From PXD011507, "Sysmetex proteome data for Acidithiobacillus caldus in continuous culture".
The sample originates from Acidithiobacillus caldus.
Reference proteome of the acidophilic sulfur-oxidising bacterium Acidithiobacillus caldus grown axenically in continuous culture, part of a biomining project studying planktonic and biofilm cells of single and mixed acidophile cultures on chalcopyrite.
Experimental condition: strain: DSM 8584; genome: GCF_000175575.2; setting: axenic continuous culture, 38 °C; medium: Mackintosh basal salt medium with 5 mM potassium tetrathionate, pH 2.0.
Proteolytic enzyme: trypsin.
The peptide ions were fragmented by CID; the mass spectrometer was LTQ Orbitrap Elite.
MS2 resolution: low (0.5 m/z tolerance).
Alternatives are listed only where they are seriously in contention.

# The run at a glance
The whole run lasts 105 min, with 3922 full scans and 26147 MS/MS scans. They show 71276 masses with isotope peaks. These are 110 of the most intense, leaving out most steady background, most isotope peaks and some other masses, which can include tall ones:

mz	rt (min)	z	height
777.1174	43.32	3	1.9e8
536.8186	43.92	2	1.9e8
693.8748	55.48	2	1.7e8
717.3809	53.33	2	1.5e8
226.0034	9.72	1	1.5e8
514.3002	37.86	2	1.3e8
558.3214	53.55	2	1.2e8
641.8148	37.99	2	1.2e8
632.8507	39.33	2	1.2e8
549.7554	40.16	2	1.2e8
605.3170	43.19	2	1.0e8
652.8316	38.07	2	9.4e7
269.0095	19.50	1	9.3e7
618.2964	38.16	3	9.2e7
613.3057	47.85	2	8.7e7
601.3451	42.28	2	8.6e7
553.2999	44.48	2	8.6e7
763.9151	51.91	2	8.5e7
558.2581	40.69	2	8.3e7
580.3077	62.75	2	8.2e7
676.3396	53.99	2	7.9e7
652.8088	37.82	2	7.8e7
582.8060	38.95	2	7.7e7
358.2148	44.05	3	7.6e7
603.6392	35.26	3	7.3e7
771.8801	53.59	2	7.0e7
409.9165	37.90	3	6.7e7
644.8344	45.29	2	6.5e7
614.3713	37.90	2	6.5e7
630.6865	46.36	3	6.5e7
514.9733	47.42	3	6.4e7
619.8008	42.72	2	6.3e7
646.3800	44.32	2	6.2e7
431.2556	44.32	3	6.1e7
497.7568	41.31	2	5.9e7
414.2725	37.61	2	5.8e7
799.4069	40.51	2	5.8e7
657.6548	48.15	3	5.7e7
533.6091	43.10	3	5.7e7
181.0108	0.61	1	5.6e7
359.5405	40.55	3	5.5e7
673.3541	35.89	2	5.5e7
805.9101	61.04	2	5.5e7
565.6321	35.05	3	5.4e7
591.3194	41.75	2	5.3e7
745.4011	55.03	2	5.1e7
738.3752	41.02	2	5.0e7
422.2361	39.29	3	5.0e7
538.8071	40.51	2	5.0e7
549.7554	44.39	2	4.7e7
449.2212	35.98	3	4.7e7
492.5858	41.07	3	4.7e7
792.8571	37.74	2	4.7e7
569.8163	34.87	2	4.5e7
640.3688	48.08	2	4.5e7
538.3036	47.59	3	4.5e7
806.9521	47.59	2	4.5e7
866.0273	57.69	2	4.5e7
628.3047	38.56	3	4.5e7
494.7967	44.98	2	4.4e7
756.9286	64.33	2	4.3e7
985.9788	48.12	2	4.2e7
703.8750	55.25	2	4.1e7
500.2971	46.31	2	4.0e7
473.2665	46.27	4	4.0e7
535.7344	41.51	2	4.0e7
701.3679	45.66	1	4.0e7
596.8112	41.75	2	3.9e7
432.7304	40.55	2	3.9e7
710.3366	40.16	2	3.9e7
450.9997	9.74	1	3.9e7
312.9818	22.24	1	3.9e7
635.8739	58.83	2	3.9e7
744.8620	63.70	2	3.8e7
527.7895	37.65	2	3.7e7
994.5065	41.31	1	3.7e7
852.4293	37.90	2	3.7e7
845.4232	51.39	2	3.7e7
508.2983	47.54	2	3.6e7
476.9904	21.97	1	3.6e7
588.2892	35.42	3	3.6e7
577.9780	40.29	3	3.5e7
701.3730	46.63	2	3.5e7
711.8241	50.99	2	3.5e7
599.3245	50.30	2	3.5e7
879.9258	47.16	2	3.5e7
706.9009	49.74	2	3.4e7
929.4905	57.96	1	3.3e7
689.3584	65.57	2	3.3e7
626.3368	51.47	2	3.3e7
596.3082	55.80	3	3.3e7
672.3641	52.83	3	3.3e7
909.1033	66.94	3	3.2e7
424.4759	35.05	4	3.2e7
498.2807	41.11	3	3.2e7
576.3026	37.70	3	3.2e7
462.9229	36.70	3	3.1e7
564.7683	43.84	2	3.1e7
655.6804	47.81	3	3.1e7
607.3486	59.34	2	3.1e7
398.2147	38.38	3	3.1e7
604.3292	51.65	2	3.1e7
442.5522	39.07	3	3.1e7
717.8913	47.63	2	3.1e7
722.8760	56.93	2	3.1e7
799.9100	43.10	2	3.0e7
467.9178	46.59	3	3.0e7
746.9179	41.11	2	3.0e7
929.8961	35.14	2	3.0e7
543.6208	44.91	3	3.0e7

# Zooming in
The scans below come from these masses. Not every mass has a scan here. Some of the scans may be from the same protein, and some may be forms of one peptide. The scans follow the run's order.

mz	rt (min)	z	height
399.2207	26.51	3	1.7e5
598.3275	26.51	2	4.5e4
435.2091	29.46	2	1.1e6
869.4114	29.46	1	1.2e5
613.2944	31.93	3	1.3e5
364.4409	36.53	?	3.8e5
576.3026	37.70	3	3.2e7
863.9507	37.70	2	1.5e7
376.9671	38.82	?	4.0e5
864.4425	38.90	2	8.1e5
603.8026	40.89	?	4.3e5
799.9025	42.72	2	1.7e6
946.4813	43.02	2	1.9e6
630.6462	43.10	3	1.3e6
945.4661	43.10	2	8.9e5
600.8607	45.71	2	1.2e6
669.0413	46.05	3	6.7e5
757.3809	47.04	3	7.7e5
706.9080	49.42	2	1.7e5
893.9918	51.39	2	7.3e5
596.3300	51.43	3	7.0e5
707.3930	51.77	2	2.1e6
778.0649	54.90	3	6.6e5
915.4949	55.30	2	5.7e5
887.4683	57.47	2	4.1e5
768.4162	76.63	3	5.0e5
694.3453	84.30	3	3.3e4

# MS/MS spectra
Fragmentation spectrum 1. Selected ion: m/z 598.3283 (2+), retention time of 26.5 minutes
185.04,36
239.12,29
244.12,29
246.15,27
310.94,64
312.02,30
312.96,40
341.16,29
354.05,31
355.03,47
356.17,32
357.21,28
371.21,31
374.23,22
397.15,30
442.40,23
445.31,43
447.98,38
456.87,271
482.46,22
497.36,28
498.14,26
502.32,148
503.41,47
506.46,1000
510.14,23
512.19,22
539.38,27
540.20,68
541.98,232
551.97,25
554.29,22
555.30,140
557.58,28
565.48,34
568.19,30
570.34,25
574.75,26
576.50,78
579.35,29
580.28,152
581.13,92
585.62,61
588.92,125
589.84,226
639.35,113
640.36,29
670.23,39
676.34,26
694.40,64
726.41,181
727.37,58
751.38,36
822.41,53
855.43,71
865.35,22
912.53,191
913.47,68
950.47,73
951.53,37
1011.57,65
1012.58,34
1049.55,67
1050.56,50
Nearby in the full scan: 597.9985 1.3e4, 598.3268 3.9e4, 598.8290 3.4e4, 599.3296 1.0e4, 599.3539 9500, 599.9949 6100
Proposed sequence: LAVGESHGAQVK, probability 0.99
From: ATP-dependent RNA helicase DeaD (deaD, A0A1E7YSS2)
Ion assignments: 185.04 -> b2 | 246.15 -> y2 | 341.16 -> b4 | 374.23 -> y3 | 445.31 -> y4 | 456.87 -> y9^2 | 502.32 -> y5 | 503.41 -> y5 isotope | 506.46 -> y10^2 | 539.38 -> b6-H2O | 541.98 -> y11^2 | 639.35 -> y6 | 640.36 -> y6 isotope | 676.34 -> b7-H2O | 694.40 -> b7 | 726.41 -> y7 | 727.37 -> y7 isotope | 751.38 -> b8 | 822.41 -> b9 | 855.43 -> y8 | 912.53 -> y9 | 913.47 -> y9 isotope | 950.47 -> b10 | 951.53 -> b10 isotope | 1011.57 -> y10 | 1012.58 -> y10 isotope | 1049.55 -> b11 | 1050.56 -> b11 isotope

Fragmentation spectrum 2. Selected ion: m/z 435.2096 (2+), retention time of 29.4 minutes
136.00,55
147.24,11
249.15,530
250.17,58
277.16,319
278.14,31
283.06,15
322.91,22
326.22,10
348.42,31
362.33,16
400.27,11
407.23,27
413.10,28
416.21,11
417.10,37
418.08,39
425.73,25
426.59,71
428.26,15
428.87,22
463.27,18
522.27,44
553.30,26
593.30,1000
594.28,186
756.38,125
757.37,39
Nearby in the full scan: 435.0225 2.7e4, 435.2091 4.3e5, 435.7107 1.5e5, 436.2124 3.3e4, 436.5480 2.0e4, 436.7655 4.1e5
Proposed sequence: LYADMEK, probability 0.99
From: Periplasmic heavy metal sensor (BAE30_13865, A0A1E7YSX4)
Ion assignments: 136.00 -> Y immonium | 147.24 -> y1 | 249.15 -> a2 | 277.16 -> b2 | 348.42 -> b3 | 407.23 -> y3 | 463.27 -> b4 | 522.27 -> y4 | 593.30 -> y5 | 756.38 -> y6 | 757.37 -> y6 isotope

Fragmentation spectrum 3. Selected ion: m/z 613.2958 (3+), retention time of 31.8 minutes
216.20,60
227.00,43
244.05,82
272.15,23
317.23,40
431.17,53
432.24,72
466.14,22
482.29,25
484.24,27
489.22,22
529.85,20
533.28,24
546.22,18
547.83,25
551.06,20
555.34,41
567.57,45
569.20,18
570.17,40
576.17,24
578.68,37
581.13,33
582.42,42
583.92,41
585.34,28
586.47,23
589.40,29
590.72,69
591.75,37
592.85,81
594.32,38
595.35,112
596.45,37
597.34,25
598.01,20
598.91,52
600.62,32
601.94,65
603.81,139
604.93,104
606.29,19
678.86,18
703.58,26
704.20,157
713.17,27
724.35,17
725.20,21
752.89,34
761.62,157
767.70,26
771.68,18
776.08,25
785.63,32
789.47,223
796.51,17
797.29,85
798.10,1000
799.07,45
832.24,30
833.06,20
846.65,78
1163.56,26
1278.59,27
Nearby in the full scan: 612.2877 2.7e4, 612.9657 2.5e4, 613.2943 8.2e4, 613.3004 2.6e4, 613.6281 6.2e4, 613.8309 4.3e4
Proposed sequence: none found

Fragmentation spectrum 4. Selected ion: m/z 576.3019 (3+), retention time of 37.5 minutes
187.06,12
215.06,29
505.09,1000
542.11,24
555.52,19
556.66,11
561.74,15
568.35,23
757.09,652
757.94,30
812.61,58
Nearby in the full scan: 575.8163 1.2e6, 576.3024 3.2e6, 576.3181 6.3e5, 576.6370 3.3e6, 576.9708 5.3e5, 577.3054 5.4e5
Proposed sequence: LTPAQDQELQNWRK, probability 0.60
From: Periplasmic heavy metal sensor (BAE30_13865, A0A1E7YSX4), if the peptide is right
Ion assignments: 215.06 -> b2 | 505.09 -> y12^3 | 542.11 -> y8-H2O^2 | 757.09 -> y12^2

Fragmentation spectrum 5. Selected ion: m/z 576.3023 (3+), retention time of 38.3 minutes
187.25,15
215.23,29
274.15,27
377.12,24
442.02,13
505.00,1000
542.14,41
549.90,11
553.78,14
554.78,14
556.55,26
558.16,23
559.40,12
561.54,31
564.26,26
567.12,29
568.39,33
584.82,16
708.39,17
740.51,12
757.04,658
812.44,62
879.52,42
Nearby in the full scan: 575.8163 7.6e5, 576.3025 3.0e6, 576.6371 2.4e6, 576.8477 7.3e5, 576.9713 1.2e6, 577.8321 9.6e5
Proposed sequence: LTPAQDQELQNWRK, probability 0.60
From: Periplasmic heavy metal sensor (BAE30_13865, A0A1E7YSX4), if the peptide is right
Ion assignments: 215.23 -> b2 | 505.00 -> y12^3 | 757.04 -> y12^2

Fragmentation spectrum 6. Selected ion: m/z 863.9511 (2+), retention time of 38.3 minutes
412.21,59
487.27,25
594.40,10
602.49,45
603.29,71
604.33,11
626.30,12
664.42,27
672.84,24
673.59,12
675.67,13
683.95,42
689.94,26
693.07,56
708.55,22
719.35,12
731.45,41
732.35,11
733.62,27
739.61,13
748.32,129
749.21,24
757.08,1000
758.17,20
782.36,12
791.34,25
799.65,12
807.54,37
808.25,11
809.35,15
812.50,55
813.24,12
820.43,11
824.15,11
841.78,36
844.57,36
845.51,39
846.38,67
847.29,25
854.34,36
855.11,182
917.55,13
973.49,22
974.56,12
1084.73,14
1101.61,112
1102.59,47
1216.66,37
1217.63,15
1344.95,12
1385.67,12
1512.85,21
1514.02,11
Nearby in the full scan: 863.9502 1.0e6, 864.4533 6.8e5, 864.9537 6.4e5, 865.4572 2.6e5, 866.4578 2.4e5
Proposed sequence: LTPAQDQELQNWRK, probability 0.99
From: Periplasmic heavy metal sensor (BAE30_13865, A0A1E7YSX4)
Ion assignments: 487.27 -> y7^2 | 603.29 -> y4 | 604.33 -> y4 isotope | 672.84 -> y10^2 | 708.55 -> y11^2 | 731.45 -> y5 | 732.35 -> y5 isotope | 748.32 -> y12-H2O^2 or y12-NH3^2 | 757.08 -> y12^2 | 807.54 -> y13^2 | 844.57 -> y6 | 855.11 -> precursor-H2O^2 | 973.49 -> y7 | 974.56 -> y7 isotope | 1101.61 -> y8 | 1102.59 -> y8 isotope | 1216.66 -> y9 | 1217.63 -> y9 isotope | 1512.85 -> y12 | 1514.02 -> y12 isotope

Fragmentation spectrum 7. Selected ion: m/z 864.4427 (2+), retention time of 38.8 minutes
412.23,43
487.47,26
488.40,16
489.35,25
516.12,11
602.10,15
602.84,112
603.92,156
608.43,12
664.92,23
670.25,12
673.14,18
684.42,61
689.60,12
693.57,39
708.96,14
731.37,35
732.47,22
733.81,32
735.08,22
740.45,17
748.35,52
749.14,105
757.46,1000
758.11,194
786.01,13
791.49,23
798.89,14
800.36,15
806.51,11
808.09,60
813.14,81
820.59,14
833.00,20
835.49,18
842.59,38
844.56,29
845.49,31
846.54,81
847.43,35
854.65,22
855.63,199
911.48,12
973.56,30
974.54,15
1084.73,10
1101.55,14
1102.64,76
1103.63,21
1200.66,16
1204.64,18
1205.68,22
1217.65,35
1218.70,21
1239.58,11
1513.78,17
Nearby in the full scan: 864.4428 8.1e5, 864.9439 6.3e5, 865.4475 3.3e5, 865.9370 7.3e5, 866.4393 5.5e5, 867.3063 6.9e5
Proposed sequence: LTPAQDQ(deam)ELQNWRK, probability 0.45 / LTPAQDQELQ(deam)NWRK, probability 0.25 / LTPAQDQELQN(deam)WRK, probability 0.25
From: Periplasmic heavy metal sensor (BAE30_13865, A0A1E7YSX4)
Ion assignments (first sequence): 487.47 -> y7^2 | 489.35 -> y3 | 731.37 -> y5 | 757.46 -> y12^2 | 791.49 -> b13^2 | 808.09 -> y13^2 | 844.56 -> y6 | 855.63 -> precursor-H2O^2 | 973.56 -> y7 | 974.54 -> y7 isotope | 1102.64 -> y8 | 1103.63 -> y8 isotope | 1217.65 -> y9 | 1218.70 -> y9 isotope

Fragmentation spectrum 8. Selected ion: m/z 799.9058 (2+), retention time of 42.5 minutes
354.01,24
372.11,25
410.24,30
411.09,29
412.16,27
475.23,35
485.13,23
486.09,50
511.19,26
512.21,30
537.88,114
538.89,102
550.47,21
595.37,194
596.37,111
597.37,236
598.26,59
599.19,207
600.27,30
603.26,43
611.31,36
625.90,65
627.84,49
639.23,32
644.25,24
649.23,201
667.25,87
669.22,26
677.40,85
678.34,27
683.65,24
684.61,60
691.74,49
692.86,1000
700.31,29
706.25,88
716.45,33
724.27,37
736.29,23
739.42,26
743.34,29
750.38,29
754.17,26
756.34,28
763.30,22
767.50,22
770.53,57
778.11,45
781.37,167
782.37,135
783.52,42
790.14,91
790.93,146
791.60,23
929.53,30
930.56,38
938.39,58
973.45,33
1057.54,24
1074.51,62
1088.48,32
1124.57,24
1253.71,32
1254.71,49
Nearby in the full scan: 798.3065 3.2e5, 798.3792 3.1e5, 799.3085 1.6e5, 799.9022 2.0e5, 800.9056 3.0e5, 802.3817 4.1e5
Against scan 6, the neutral mass is about 128.09 Da lighter. Shifted by that mass: that scan's y4 to 475.23 (y3 here), y5 to 603.26 (y4 here), y6 to 716.45 (y5 here), y8 to 973.45 (y7 here), y9 to 1088.48 (y8 here).
Proposed sequence: LTPAQDQELQNWR, probability 0.99
From: Periplasmic heavy metal sensor (BAE30_13865, A0A1E7YSX4)
Ion assignments: 475.23 -> y3 | 511.19 -> b5 | 603.26 -> y4 | 692.86 -> y11^2 | 716.45 -> y5 | 736.29 -> b7-H2O | 790.93 -> precursor-H2O^2 | 973.45 -> y7 | 1088.48 -> y8 | 1124.57 -> b10

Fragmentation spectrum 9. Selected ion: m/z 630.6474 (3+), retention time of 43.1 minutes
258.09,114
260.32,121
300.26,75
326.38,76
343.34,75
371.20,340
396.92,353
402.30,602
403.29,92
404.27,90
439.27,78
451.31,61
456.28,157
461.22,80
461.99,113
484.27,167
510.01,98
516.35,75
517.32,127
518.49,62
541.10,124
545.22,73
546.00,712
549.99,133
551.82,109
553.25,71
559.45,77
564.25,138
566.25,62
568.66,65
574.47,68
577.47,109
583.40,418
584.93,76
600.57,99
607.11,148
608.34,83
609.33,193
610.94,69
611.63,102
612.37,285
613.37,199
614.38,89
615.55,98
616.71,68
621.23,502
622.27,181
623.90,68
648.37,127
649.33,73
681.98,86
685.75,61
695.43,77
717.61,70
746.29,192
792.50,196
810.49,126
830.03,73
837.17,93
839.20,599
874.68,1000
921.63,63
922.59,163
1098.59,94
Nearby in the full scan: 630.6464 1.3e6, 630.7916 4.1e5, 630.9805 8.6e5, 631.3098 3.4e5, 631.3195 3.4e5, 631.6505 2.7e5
Proposed sequence: AAAGENRPDDTPMILYR, probability 0.99
From: ATP-dependent RNA helicase DeaD (deaD, A0A1E7YSS2)
Ion assignments: 396.92 -> y6^2 | 451.31 -> y3 | 549.99 -> b11^2 | 553.25 -> y9-H2O^2 | 564.25 -> y4 | 583.40 -> y15^3 | 607.11 -> y16^3 | 610.94 -> y10^2 | 695.43 -> y5 | 746.29 -> y12^2 | 792.50 -> y6 | 810.49 -> y13^2 | 830.03 -> y14-H2O^2 | 839.20 -> y14^2 | 874.68 -> y15^2 | 1098.59 -> b11

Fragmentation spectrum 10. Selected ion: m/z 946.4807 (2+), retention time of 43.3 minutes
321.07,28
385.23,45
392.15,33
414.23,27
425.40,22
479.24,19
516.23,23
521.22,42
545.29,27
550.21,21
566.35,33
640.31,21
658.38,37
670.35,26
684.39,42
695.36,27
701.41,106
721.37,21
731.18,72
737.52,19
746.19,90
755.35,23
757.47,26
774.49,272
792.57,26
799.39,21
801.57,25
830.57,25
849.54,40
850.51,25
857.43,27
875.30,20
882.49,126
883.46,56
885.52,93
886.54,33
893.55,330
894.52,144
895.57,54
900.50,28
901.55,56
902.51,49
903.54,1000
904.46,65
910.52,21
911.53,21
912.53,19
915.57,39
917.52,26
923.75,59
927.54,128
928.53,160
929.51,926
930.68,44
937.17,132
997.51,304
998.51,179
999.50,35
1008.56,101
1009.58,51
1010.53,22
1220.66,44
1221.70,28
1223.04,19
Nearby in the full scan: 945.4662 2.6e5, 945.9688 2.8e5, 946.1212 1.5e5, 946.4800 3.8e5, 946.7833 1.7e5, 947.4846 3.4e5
Proposed sequence: AAAGENRPDDTPMILYR isolated at M+2, probability 0.50
From: ATP-dependent RNA helicase DeaD (deaD, A0A1E7YSS2), if the peptide is right
Ion assignments: 670.35 -> b7 | 695.36 -> y5 | 746.19 -> y12^2 | 774.49 -> y6-H2O | 792.57 -> y6 | 882.49 -> b9 | 883.46 -> b9 isotope | 893.55 -> y7 | 894.52 -> y7 isotope | 997.51 -> b10 | 998.51 -> b10 isotope | 1008.56 -> y8 | 1009.58 -> y8 isotope | 1220.66 -> y10 | 1221.70 -> y10 isotope

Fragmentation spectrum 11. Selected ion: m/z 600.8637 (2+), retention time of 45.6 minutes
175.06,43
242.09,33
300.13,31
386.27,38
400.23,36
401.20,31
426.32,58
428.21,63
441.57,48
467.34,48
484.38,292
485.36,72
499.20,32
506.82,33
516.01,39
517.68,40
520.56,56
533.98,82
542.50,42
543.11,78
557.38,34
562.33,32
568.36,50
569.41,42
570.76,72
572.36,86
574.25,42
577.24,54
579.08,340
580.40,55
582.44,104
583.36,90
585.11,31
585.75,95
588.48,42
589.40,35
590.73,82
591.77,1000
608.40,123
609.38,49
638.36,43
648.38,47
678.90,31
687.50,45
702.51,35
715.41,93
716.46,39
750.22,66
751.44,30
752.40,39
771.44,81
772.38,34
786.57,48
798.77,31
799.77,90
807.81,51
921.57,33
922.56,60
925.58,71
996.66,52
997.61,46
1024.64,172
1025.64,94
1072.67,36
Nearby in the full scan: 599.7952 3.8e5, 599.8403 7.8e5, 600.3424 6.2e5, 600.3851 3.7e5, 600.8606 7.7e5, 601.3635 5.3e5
Proposed sequence: unidentified

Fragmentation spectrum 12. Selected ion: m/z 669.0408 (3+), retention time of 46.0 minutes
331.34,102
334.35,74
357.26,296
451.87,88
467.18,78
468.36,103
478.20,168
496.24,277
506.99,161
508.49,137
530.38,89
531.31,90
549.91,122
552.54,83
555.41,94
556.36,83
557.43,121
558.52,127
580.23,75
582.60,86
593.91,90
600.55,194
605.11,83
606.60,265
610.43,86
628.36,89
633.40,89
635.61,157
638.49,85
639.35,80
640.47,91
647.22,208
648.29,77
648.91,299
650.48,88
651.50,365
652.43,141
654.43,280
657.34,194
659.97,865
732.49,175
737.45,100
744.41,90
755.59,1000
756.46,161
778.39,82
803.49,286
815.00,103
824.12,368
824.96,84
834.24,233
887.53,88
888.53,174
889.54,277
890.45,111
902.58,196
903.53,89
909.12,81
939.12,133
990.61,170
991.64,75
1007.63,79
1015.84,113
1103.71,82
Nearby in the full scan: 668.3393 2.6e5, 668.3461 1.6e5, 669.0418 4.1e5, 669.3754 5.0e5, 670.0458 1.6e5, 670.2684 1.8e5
Proposed sequence: TSGLHPGQLVIVAGRPSMGK, probability 0.99
From: Replicative DNA helicase (BAE27_09645, A0A1E7YLG5)
Ion assignments: 468.36 -> a5 | 496.24 -> b5 or b10^2 | 508.49 -> y10^2 | 552.54 -> b11^2 | 650.48 -> b7 | 732.49 -> y7 | 755.59 -> y15^2 | 778.39 -> b8 | 803.49 -> y8 | 824.12 -> y16^2 | 902.58 -> y9 | 903.53 -> y9 isotope | 909.12 -> y18^2 | 990.61 -> b10 | 991.64 -> b10 isotope | 1103.71 -> b11

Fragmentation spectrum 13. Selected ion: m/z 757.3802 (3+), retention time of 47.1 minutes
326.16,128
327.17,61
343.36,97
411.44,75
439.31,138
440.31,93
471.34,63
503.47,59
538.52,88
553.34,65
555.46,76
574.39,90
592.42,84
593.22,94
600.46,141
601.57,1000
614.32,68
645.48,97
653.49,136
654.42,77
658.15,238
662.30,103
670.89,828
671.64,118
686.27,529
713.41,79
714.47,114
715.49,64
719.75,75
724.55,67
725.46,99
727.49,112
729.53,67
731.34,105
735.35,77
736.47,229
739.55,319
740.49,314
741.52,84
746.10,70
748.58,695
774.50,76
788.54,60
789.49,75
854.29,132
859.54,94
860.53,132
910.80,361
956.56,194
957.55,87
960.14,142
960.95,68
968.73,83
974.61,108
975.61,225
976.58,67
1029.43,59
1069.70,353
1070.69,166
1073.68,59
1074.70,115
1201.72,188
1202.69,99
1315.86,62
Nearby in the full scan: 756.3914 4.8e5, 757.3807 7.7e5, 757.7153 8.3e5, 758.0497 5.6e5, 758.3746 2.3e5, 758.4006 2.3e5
Proposed sequence: ITHVINYDIPNDTEAYVHR, probability 0.99
From: ATP-dependent RNA helicase DeaD (deaD, A0A1E7YSS2)
Ion assignments: 411.44 -> y3 | 439.31 -> y11^3 | 574.39 -> y4 | 592.42 -> y10-H2O^2 | 601.57 -> y10^2 | 645.48 -> y5 | 658.15 -> y11^2 | 686.27 -> y17^3 | 774.50 -> y6 | 854.29 -> y14^2 | 910.80 -> y15^2 | 956.56 -> b8 | 957.55 -> b8 isotope | 960.14 -> y16^2 | 1069.70 -> b9 | 1070.69 -> b9 isotope | 1201.72 -> y10 | 1202.69 -> y10 isotope

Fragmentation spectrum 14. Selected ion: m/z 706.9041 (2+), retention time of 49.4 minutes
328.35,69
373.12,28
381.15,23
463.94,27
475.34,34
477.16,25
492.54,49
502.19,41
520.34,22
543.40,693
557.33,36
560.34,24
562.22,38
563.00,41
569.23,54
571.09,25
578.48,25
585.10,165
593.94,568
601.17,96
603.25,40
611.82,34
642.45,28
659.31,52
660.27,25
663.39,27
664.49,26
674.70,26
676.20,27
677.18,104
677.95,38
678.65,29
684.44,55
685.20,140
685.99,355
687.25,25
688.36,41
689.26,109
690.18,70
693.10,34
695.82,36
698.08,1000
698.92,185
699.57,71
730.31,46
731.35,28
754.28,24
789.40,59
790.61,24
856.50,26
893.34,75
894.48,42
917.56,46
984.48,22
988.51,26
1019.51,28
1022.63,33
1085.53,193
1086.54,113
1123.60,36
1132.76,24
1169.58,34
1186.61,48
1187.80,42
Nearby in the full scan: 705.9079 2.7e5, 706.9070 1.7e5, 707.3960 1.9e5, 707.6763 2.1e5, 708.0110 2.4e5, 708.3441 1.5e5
Proposed sequence: LLTPAQWQQVTK, probability 0.99
From: Periplasmic heavy metal sensor (BAE30_13865, A0A1E7YSX4)
Ion assignments: 328.35 -> b3 | 475.34 -> y4 | 543.40 -> y9^2 | 585.10 -> y10-H2O^2 | 593.94 -> y10^2 | 603.25 -> y5 | 698.08 -> precursor-H2O^2 | 789.40 -> y6 | 917.56 -> y7 | 988.51 -> y8 | 1085.53 -> y9 | 1086.54 -> y9 isotope | 1169.58 -> y10-NH3 | 1186.61 -> y10 | 1187.80 -> y10 isotope

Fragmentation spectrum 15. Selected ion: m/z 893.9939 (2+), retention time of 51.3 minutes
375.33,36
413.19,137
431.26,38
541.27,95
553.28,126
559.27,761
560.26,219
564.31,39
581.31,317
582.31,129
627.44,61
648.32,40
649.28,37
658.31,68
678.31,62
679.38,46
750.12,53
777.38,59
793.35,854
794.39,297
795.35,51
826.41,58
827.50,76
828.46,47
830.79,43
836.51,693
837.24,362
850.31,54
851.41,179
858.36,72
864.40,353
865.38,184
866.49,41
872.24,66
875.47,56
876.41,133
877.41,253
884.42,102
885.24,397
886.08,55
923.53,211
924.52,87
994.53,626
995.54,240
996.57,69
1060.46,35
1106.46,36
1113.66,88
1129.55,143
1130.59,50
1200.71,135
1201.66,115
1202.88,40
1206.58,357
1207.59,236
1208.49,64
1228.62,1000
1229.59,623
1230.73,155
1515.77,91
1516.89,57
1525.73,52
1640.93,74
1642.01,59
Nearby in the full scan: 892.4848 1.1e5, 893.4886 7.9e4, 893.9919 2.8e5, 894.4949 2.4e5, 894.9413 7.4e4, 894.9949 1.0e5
Proposed sequence: DRPLVPDAPPAVPSLDK, probability 0.99
From: ATP-dependent RNA helicase DeaD (deaD, A0A1E7YSS2)
Ion assignments: 375.33 -> y3 | 541.27 -> y5-H2O | 553.28 -> a5 | 559.27 -> y5 | 560.26 -> y5 isotope | 564.31 -> b5-NH3 | 581.31 -> b5 | 582.31 -> b5 isotope | 658.31 -> y6 | 678.31 -> b6 | 793.35 -> b7 | 794.39 -> b7 isotope | 826.41 -> y8 | 827.50 -> y16-H2O^2 | 836.51 -> y16^2 | 864.40 -> b8 | 865.38 -> b8 isotope | 885.24 -> precursor-H2O^2 | 923.53 -> y9 | 924.52 -> y9 isotope | 994.53 -> y10 | 995.54 -> y10 isotope | 1129.55 -> b11 | 1130.59 -> b11 isotope | 1200.71 -> a12 | 1206.58 -> y12 | 1207.59 -> y12 isotope | 1228.62 -> b12 | 1229.59 -> b12 isotope | 1515.77 -> y15 | 1516.89 -> y15 isotope | 1525.73 -> b15 | 1640.93 -> b16 | 1642.01 -> b16 isotope

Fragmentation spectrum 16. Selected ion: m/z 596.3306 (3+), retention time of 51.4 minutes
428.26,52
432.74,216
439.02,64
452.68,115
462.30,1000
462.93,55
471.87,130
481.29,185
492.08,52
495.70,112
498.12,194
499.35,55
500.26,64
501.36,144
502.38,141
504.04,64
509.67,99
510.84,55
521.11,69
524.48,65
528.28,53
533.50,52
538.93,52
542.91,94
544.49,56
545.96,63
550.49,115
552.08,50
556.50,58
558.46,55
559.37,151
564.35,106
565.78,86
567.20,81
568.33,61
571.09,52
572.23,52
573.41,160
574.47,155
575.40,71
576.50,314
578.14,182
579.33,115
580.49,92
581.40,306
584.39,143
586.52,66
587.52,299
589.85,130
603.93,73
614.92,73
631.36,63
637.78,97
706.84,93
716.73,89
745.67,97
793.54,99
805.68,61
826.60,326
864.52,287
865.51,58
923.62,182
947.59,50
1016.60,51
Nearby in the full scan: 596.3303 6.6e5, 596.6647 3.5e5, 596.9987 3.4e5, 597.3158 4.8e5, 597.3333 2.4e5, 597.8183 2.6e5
The same neutral mass as scan 15, at another charge and at about the same time. Recurring here: that scan's b5, b7, b8, y5, y8 and y9.
Proposed sequence: DRPLVPDAPPAVPSLDK, probability 0.99
From: ATP-dependent RNA helicase DeaD (deaD, A0A1E7YSS2)
Ion assignments: 432.74 -> b8^2 | 462.30 -> y4 | 481.29 -> b9^2 | 498.12 -> y10^2 | 559.37 -> y5 | 564.35 -> b5-NH3 | 581.40 -> b5 | 603.93 -> y12^2 | 614.92 -> b12^2 | 706.84 -> b14^2 | 793.54 -> b7 | 826.60 -> y8 | 864.52 -> b8 | 865.51 -> b8 isotope | 923.62 -> y9

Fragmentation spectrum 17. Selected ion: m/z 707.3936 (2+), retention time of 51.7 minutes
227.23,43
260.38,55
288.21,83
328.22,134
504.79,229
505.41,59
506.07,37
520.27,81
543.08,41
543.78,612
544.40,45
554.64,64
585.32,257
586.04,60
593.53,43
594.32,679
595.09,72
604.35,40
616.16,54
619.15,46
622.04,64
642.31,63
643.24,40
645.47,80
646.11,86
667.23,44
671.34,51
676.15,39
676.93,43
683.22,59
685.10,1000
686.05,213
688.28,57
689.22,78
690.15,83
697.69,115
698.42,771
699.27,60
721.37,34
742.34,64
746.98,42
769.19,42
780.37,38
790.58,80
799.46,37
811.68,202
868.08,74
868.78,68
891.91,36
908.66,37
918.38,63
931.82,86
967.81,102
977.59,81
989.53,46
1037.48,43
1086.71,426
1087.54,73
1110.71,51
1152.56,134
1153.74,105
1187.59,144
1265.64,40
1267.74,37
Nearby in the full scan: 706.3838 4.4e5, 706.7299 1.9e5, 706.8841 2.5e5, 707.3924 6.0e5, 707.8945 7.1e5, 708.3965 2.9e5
Proposed sequence: LLTPAQWQQ(deam)VTK, probability 0.35 / LLTPAQWQ(deam)QVTK, probability 0.30 / LLTPAQ(deam)WQQVTK, probability 0.30
From: Periplasmic heavy metal sensor (BAE30_13865, A0A1E7YSX4)
Ion assignments (first sequence): 227.23 -> b2 | 328.22 -> b3 | 543.78 -> y9^2 | 585.32 -> y10-H2O^2 | 594.32 -> y10^2 | 604.35 -> y5 | 698.42 -> precursor-H2O^2 | 790.58 -> y6 | 918.38 -> y7 | 989.53 -> y8 | 1086.71 -> y9 | 1087.54 -> y9 isotope | 1187.59 -> y10 | 1267.74 -> b11

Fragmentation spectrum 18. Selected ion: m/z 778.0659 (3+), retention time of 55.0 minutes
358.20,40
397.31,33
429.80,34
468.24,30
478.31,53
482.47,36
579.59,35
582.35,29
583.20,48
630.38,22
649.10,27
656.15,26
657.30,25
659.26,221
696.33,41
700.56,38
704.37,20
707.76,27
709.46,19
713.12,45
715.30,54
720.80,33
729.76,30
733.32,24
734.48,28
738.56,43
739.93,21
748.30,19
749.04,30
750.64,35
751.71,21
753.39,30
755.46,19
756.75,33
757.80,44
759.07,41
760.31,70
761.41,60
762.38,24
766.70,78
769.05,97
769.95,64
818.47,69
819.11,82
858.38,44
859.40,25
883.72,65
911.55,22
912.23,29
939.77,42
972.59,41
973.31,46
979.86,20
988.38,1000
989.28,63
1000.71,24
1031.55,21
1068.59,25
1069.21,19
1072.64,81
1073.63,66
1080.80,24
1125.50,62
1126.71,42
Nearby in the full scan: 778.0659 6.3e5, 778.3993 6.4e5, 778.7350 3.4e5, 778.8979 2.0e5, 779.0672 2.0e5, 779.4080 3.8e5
Proposed sequence: ATGQPIEPMHLPSLEDVADRR, probability 0.70
From: ATP-dependent RNA helicase DeaD (deaD, A0A1E7YSS2), if the peptide is right
Ion assignments: 358.20 -> b4 | 659.26 -> y17^3 | 818.47 -> y14^2 | 988.38 -> y17^2

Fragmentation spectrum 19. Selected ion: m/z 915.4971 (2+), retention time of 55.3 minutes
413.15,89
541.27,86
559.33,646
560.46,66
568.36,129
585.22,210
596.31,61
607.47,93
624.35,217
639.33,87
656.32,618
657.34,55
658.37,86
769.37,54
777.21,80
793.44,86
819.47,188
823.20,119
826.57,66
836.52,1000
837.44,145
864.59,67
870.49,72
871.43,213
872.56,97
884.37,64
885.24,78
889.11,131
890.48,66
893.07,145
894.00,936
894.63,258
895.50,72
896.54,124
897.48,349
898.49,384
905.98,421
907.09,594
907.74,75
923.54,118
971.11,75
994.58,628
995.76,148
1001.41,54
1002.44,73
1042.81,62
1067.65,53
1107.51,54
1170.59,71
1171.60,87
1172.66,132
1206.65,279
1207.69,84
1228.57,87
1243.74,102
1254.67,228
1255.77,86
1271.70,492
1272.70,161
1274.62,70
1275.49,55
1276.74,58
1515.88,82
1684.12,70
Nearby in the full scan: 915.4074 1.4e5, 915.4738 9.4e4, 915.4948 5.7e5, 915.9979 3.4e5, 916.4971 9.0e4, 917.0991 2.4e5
Compared with scan 15, the neutral mass is about 43.01 Da heavier. The peaks in common include scan 15's y5, y6, y8, y9, y10, y12 and y15. Shifted by that mass: that scan's b5 to 624.35, b11 to 1172.66, b12 to 1271.70.
Proposed sequence: (carb)-DRPLVPDAPPAVPSLDK, probability 0.65
From: ATP-dependent RNA helicase DeaD (deaD, A0A1E7YSS2), if the peptide is right
Ion assignments: 541.27 -> y5-H2O | 559.33 -> y5 | 560.46 -> y5 isotope | 596.31 -> a5 | 607.47 -> b5-NH3 | 624.35 -> b5 | 658.37 -> y6 | 819.47 -> b7-NH3 | 826.57 -> y8 | 836.52 -> b7 or y16^2 | 890.48 -> b8-NH3 | 923.54 -> y9 | 994.58 -> y10 | 995.76 -> y10 isotope | 1172.66 -> b11 | 1206.65 -> y12 | 1207.69 -> y12 isotope | 1243.74 -> a12 | 1254.67 -> b12-NH3 | 1255.77 -> b12-NH3 isotope | 1271.70 -> b12 | 1272.70 -> b12 isotope | 1515.88 -> y15

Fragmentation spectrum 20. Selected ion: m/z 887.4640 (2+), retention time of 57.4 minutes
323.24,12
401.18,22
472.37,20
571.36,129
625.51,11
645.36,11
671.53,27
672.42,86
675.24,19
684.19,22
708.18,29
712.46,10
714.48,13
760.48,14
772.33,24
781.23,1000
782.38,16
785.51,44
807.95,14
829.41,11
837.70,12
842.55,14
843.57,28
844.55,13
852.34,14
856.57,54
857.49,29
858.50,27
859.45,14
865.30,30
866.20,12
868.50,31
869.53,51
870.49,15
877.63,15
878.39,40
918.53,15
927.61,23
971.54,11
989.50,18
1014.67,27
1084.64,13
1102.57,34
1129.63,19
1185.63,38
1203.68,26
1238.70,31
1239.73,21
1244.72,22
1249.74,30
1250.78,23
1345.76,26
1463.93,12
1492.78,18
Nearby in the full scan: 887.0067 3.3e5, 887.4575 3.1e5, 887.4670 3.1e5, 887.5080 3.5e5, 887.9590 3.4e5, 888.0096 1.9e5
Proposed sequence: APLFTDDSAALTPGELR, probability 0.90
From: Replicative DNA helicase (BAE27_09645, A0A1E7YLG5)
Ion assignments: 571.36 -> y5 | 672.42 -> y6 | 785.51 -> y7 | 856.57 -> y8 | 857.49 -> y8 isotope | 918.53 -> b9 | 927.61 -> y9 | 971.54 -> b10-H2O | 989.50 -> b10 | 1014.67 -> y10 | 1084.64 -> b11-H2O | 1102.57 -> b11 | 1185.63 -> b12-H2O | 1203.68 -> b12 | 1244.72 -> y12 | 1345.76 -> y13

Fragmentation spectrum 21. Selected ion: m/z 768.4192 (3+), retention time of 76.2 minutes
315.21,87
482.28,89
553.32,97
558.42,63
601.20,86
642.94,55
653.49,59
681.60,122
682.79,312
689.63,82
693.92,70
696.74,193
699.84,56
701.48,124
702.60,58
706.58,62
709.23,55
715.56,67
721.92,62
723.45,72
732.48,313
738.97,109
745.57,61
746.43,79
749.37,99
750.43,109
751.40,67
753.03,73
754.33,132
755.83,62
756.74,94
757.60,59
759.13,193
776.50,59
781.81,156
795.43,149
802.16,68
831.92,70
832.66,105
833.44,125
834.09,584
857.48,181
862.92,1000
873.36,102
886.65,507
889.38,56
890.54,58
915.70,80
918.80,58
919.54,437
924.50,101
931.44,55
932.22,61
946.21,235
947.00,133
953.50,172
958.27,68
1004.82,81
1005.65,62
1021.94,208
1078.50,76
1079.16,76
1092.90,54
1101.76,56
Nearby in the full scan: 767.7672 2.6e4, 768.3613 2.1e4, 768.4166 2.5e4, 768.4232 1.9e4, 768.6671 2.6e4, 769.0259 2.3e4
Proposed sequence: FLPGFHVLPIYGGQ(deam)SMGLQLK, probability 0.85 / FLPGFHVLPIYGGQSMGLQLK isolated at M+1, probability 0.05
From: ATP-dependent RNA helicase DeaD (deaD, A0A1E7YSS2)
Ion assignments (first sequence): 558.42 -> y5 | 642.94 -> b11^2 | 689.63 -> y6 | 696.74 -> y13^2 | 699.84 -> b13^2 | 776.50 -> y7 | 873.36 -> b16^2 | 1021.94 -> y19^2 | 1078.50 -> y20^2

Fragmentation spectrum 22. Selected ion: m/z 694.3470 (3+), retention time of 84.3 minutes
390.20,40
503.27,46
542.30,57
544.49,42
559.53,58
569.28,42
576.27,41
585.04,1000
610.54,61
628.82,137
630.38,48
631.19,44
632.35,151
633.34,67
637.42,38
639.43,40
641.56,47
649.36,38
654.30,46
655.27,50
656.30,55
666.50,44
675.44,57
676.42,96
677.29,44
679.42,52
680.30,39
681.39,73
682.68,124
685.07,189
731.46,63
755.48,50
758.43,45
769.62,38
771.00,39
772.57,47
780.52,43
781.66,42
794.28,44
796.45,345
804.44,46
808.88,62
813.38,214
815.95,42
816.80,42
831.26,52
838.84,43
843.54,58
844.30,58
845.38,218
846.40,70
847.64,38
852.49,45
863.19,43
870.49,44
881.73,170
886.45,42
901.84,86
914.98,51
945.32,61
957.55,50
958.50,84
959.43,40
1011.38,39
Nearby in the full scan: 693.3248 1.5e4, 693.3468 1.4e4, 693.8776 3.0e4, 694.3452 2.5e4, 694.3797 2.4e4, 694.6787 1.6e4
Proposed sequence: DHAEMLQEGIAQVEFVHK, probability 0.75
From: Periplasmic heavy metal sensor (BAE30_13865, A0A1E7YSX4), if the peptide is right
Ion assignments: 628.82 -> y11^2 | 758.43 -> y6 | 886.45 -> y7 | 957.55 -> y8 | 1011.38 -> b9

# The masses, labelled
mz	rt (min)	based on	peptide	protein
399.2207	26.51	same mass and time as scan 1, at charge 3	LAVGESHGAQVK	deaD
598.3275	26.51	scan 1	LAVGESHGAQVK	deaD
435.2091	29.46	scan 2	LYADMEK	Periplasmic heavy metal sensor (A0A1E7YSX4)
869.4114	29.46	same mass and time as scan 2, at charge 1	LYADMEK	Periplasmic heavy metal sensor (A0A1E7YSX4)
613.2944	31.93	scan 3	no label	-
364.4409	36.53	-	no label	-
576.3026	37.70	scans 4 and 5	LTPAQDQELQNWRK (uncertain)	Periplasmic heavy metal sensor (A0A1E7YSX4), if the peptide is right
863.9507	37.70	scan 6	LTPAQDQELQNWRK	Periplasmic heavy metal sensor (A0A1E7YSX4)
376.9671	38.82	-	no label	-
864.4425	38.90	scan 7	LTPAQDQ(deam)ELQNWRK (site uncertain)	Periplasmic heavy metal sensor (A0A1E7YSX4)
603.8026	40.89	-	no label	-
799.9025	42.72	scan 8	LTPAQDQELQNWR	Periplasmic heavy metal sensor (A0A1E7YSX4)
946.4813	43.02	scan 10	AAAGENRPDDTPMILYR isolated at M+2 (uncertain)	deaD, if the peptide is right
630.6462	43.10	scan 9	AAAGENRPDDTPMILYR	deaD
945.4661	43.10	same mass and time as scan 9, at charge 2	AAAGENRPDDTPMILYR	deaD
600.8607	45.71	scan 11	no label	-
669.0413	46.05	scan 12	TSGLHPGQLVIVAGRPSMGK	Replicative DNA helicase (A0A1E7YLG5)
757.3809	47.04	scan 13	ITHVINYDIPNDTEAYVHR	deaD
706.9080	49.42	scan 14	LLTPAQWQQVTK	Periplasmic heavy metal sensor (A0A1E7YSX4)
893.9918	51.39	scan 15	DRPLVPDAPPAVPSLDK	deaD
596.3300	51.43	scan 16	DRPLVPDAPPAVPSLDK	deaD
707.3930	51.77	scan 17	LLTPAQWQQ(deam)VTK (site uncertain)	Periplasmic heavy metal sensor (A0A1E7YSX4)
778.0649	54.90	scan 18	ATGQPIEPMHLPSLEDVADRR (uncertain)	deaD, if the peptide is right
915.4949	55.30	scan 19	(carb)-DRPLVPDAPPAVPSLDK (uncertain)	deaD, if the peptide is right
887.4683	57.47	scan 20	APLFTDDSAALTPGELR	Replicative DNA helicase (A0A1E7YLG5)
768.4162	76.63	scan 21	FLPGFHVLPIYGGQ(deam)SMGLQLK	deaD
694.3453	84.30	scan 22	DHAEMLQEGIAQVEFVHK (uncertain)	Periplasmic heavy metal sensor (A0A1E7YSX4), if the peptide is right

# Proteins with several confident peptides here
- Scans 1, 9, 13, 15, 16 and 21: 5 peptides of ATP-dependent RNA helicase DeaD (deaD, A0A1E7YSS2). These scans cover residues 101-121, 315-333, 433-449 and 471-499 of its 612 residues. Scans 10, 18 and 19 may belong here too.
- Scans 2, 6, 7, 8, 14 and 17: 4 peptides of Periplasmic heavy metal sensor (BAE30_13865, A0A1E7YSX4). These scans cover residues 86-99 and 160-178 of its 191 residues. Scans 4, 5 and 22 may belong here too.
- Scans 12 and 20: 2 peptides of Replicative DNA helicase (BAE27_09645, A0A1E7YLG5). These scans cover residues 206-225 and 295-311 of its 457 residues.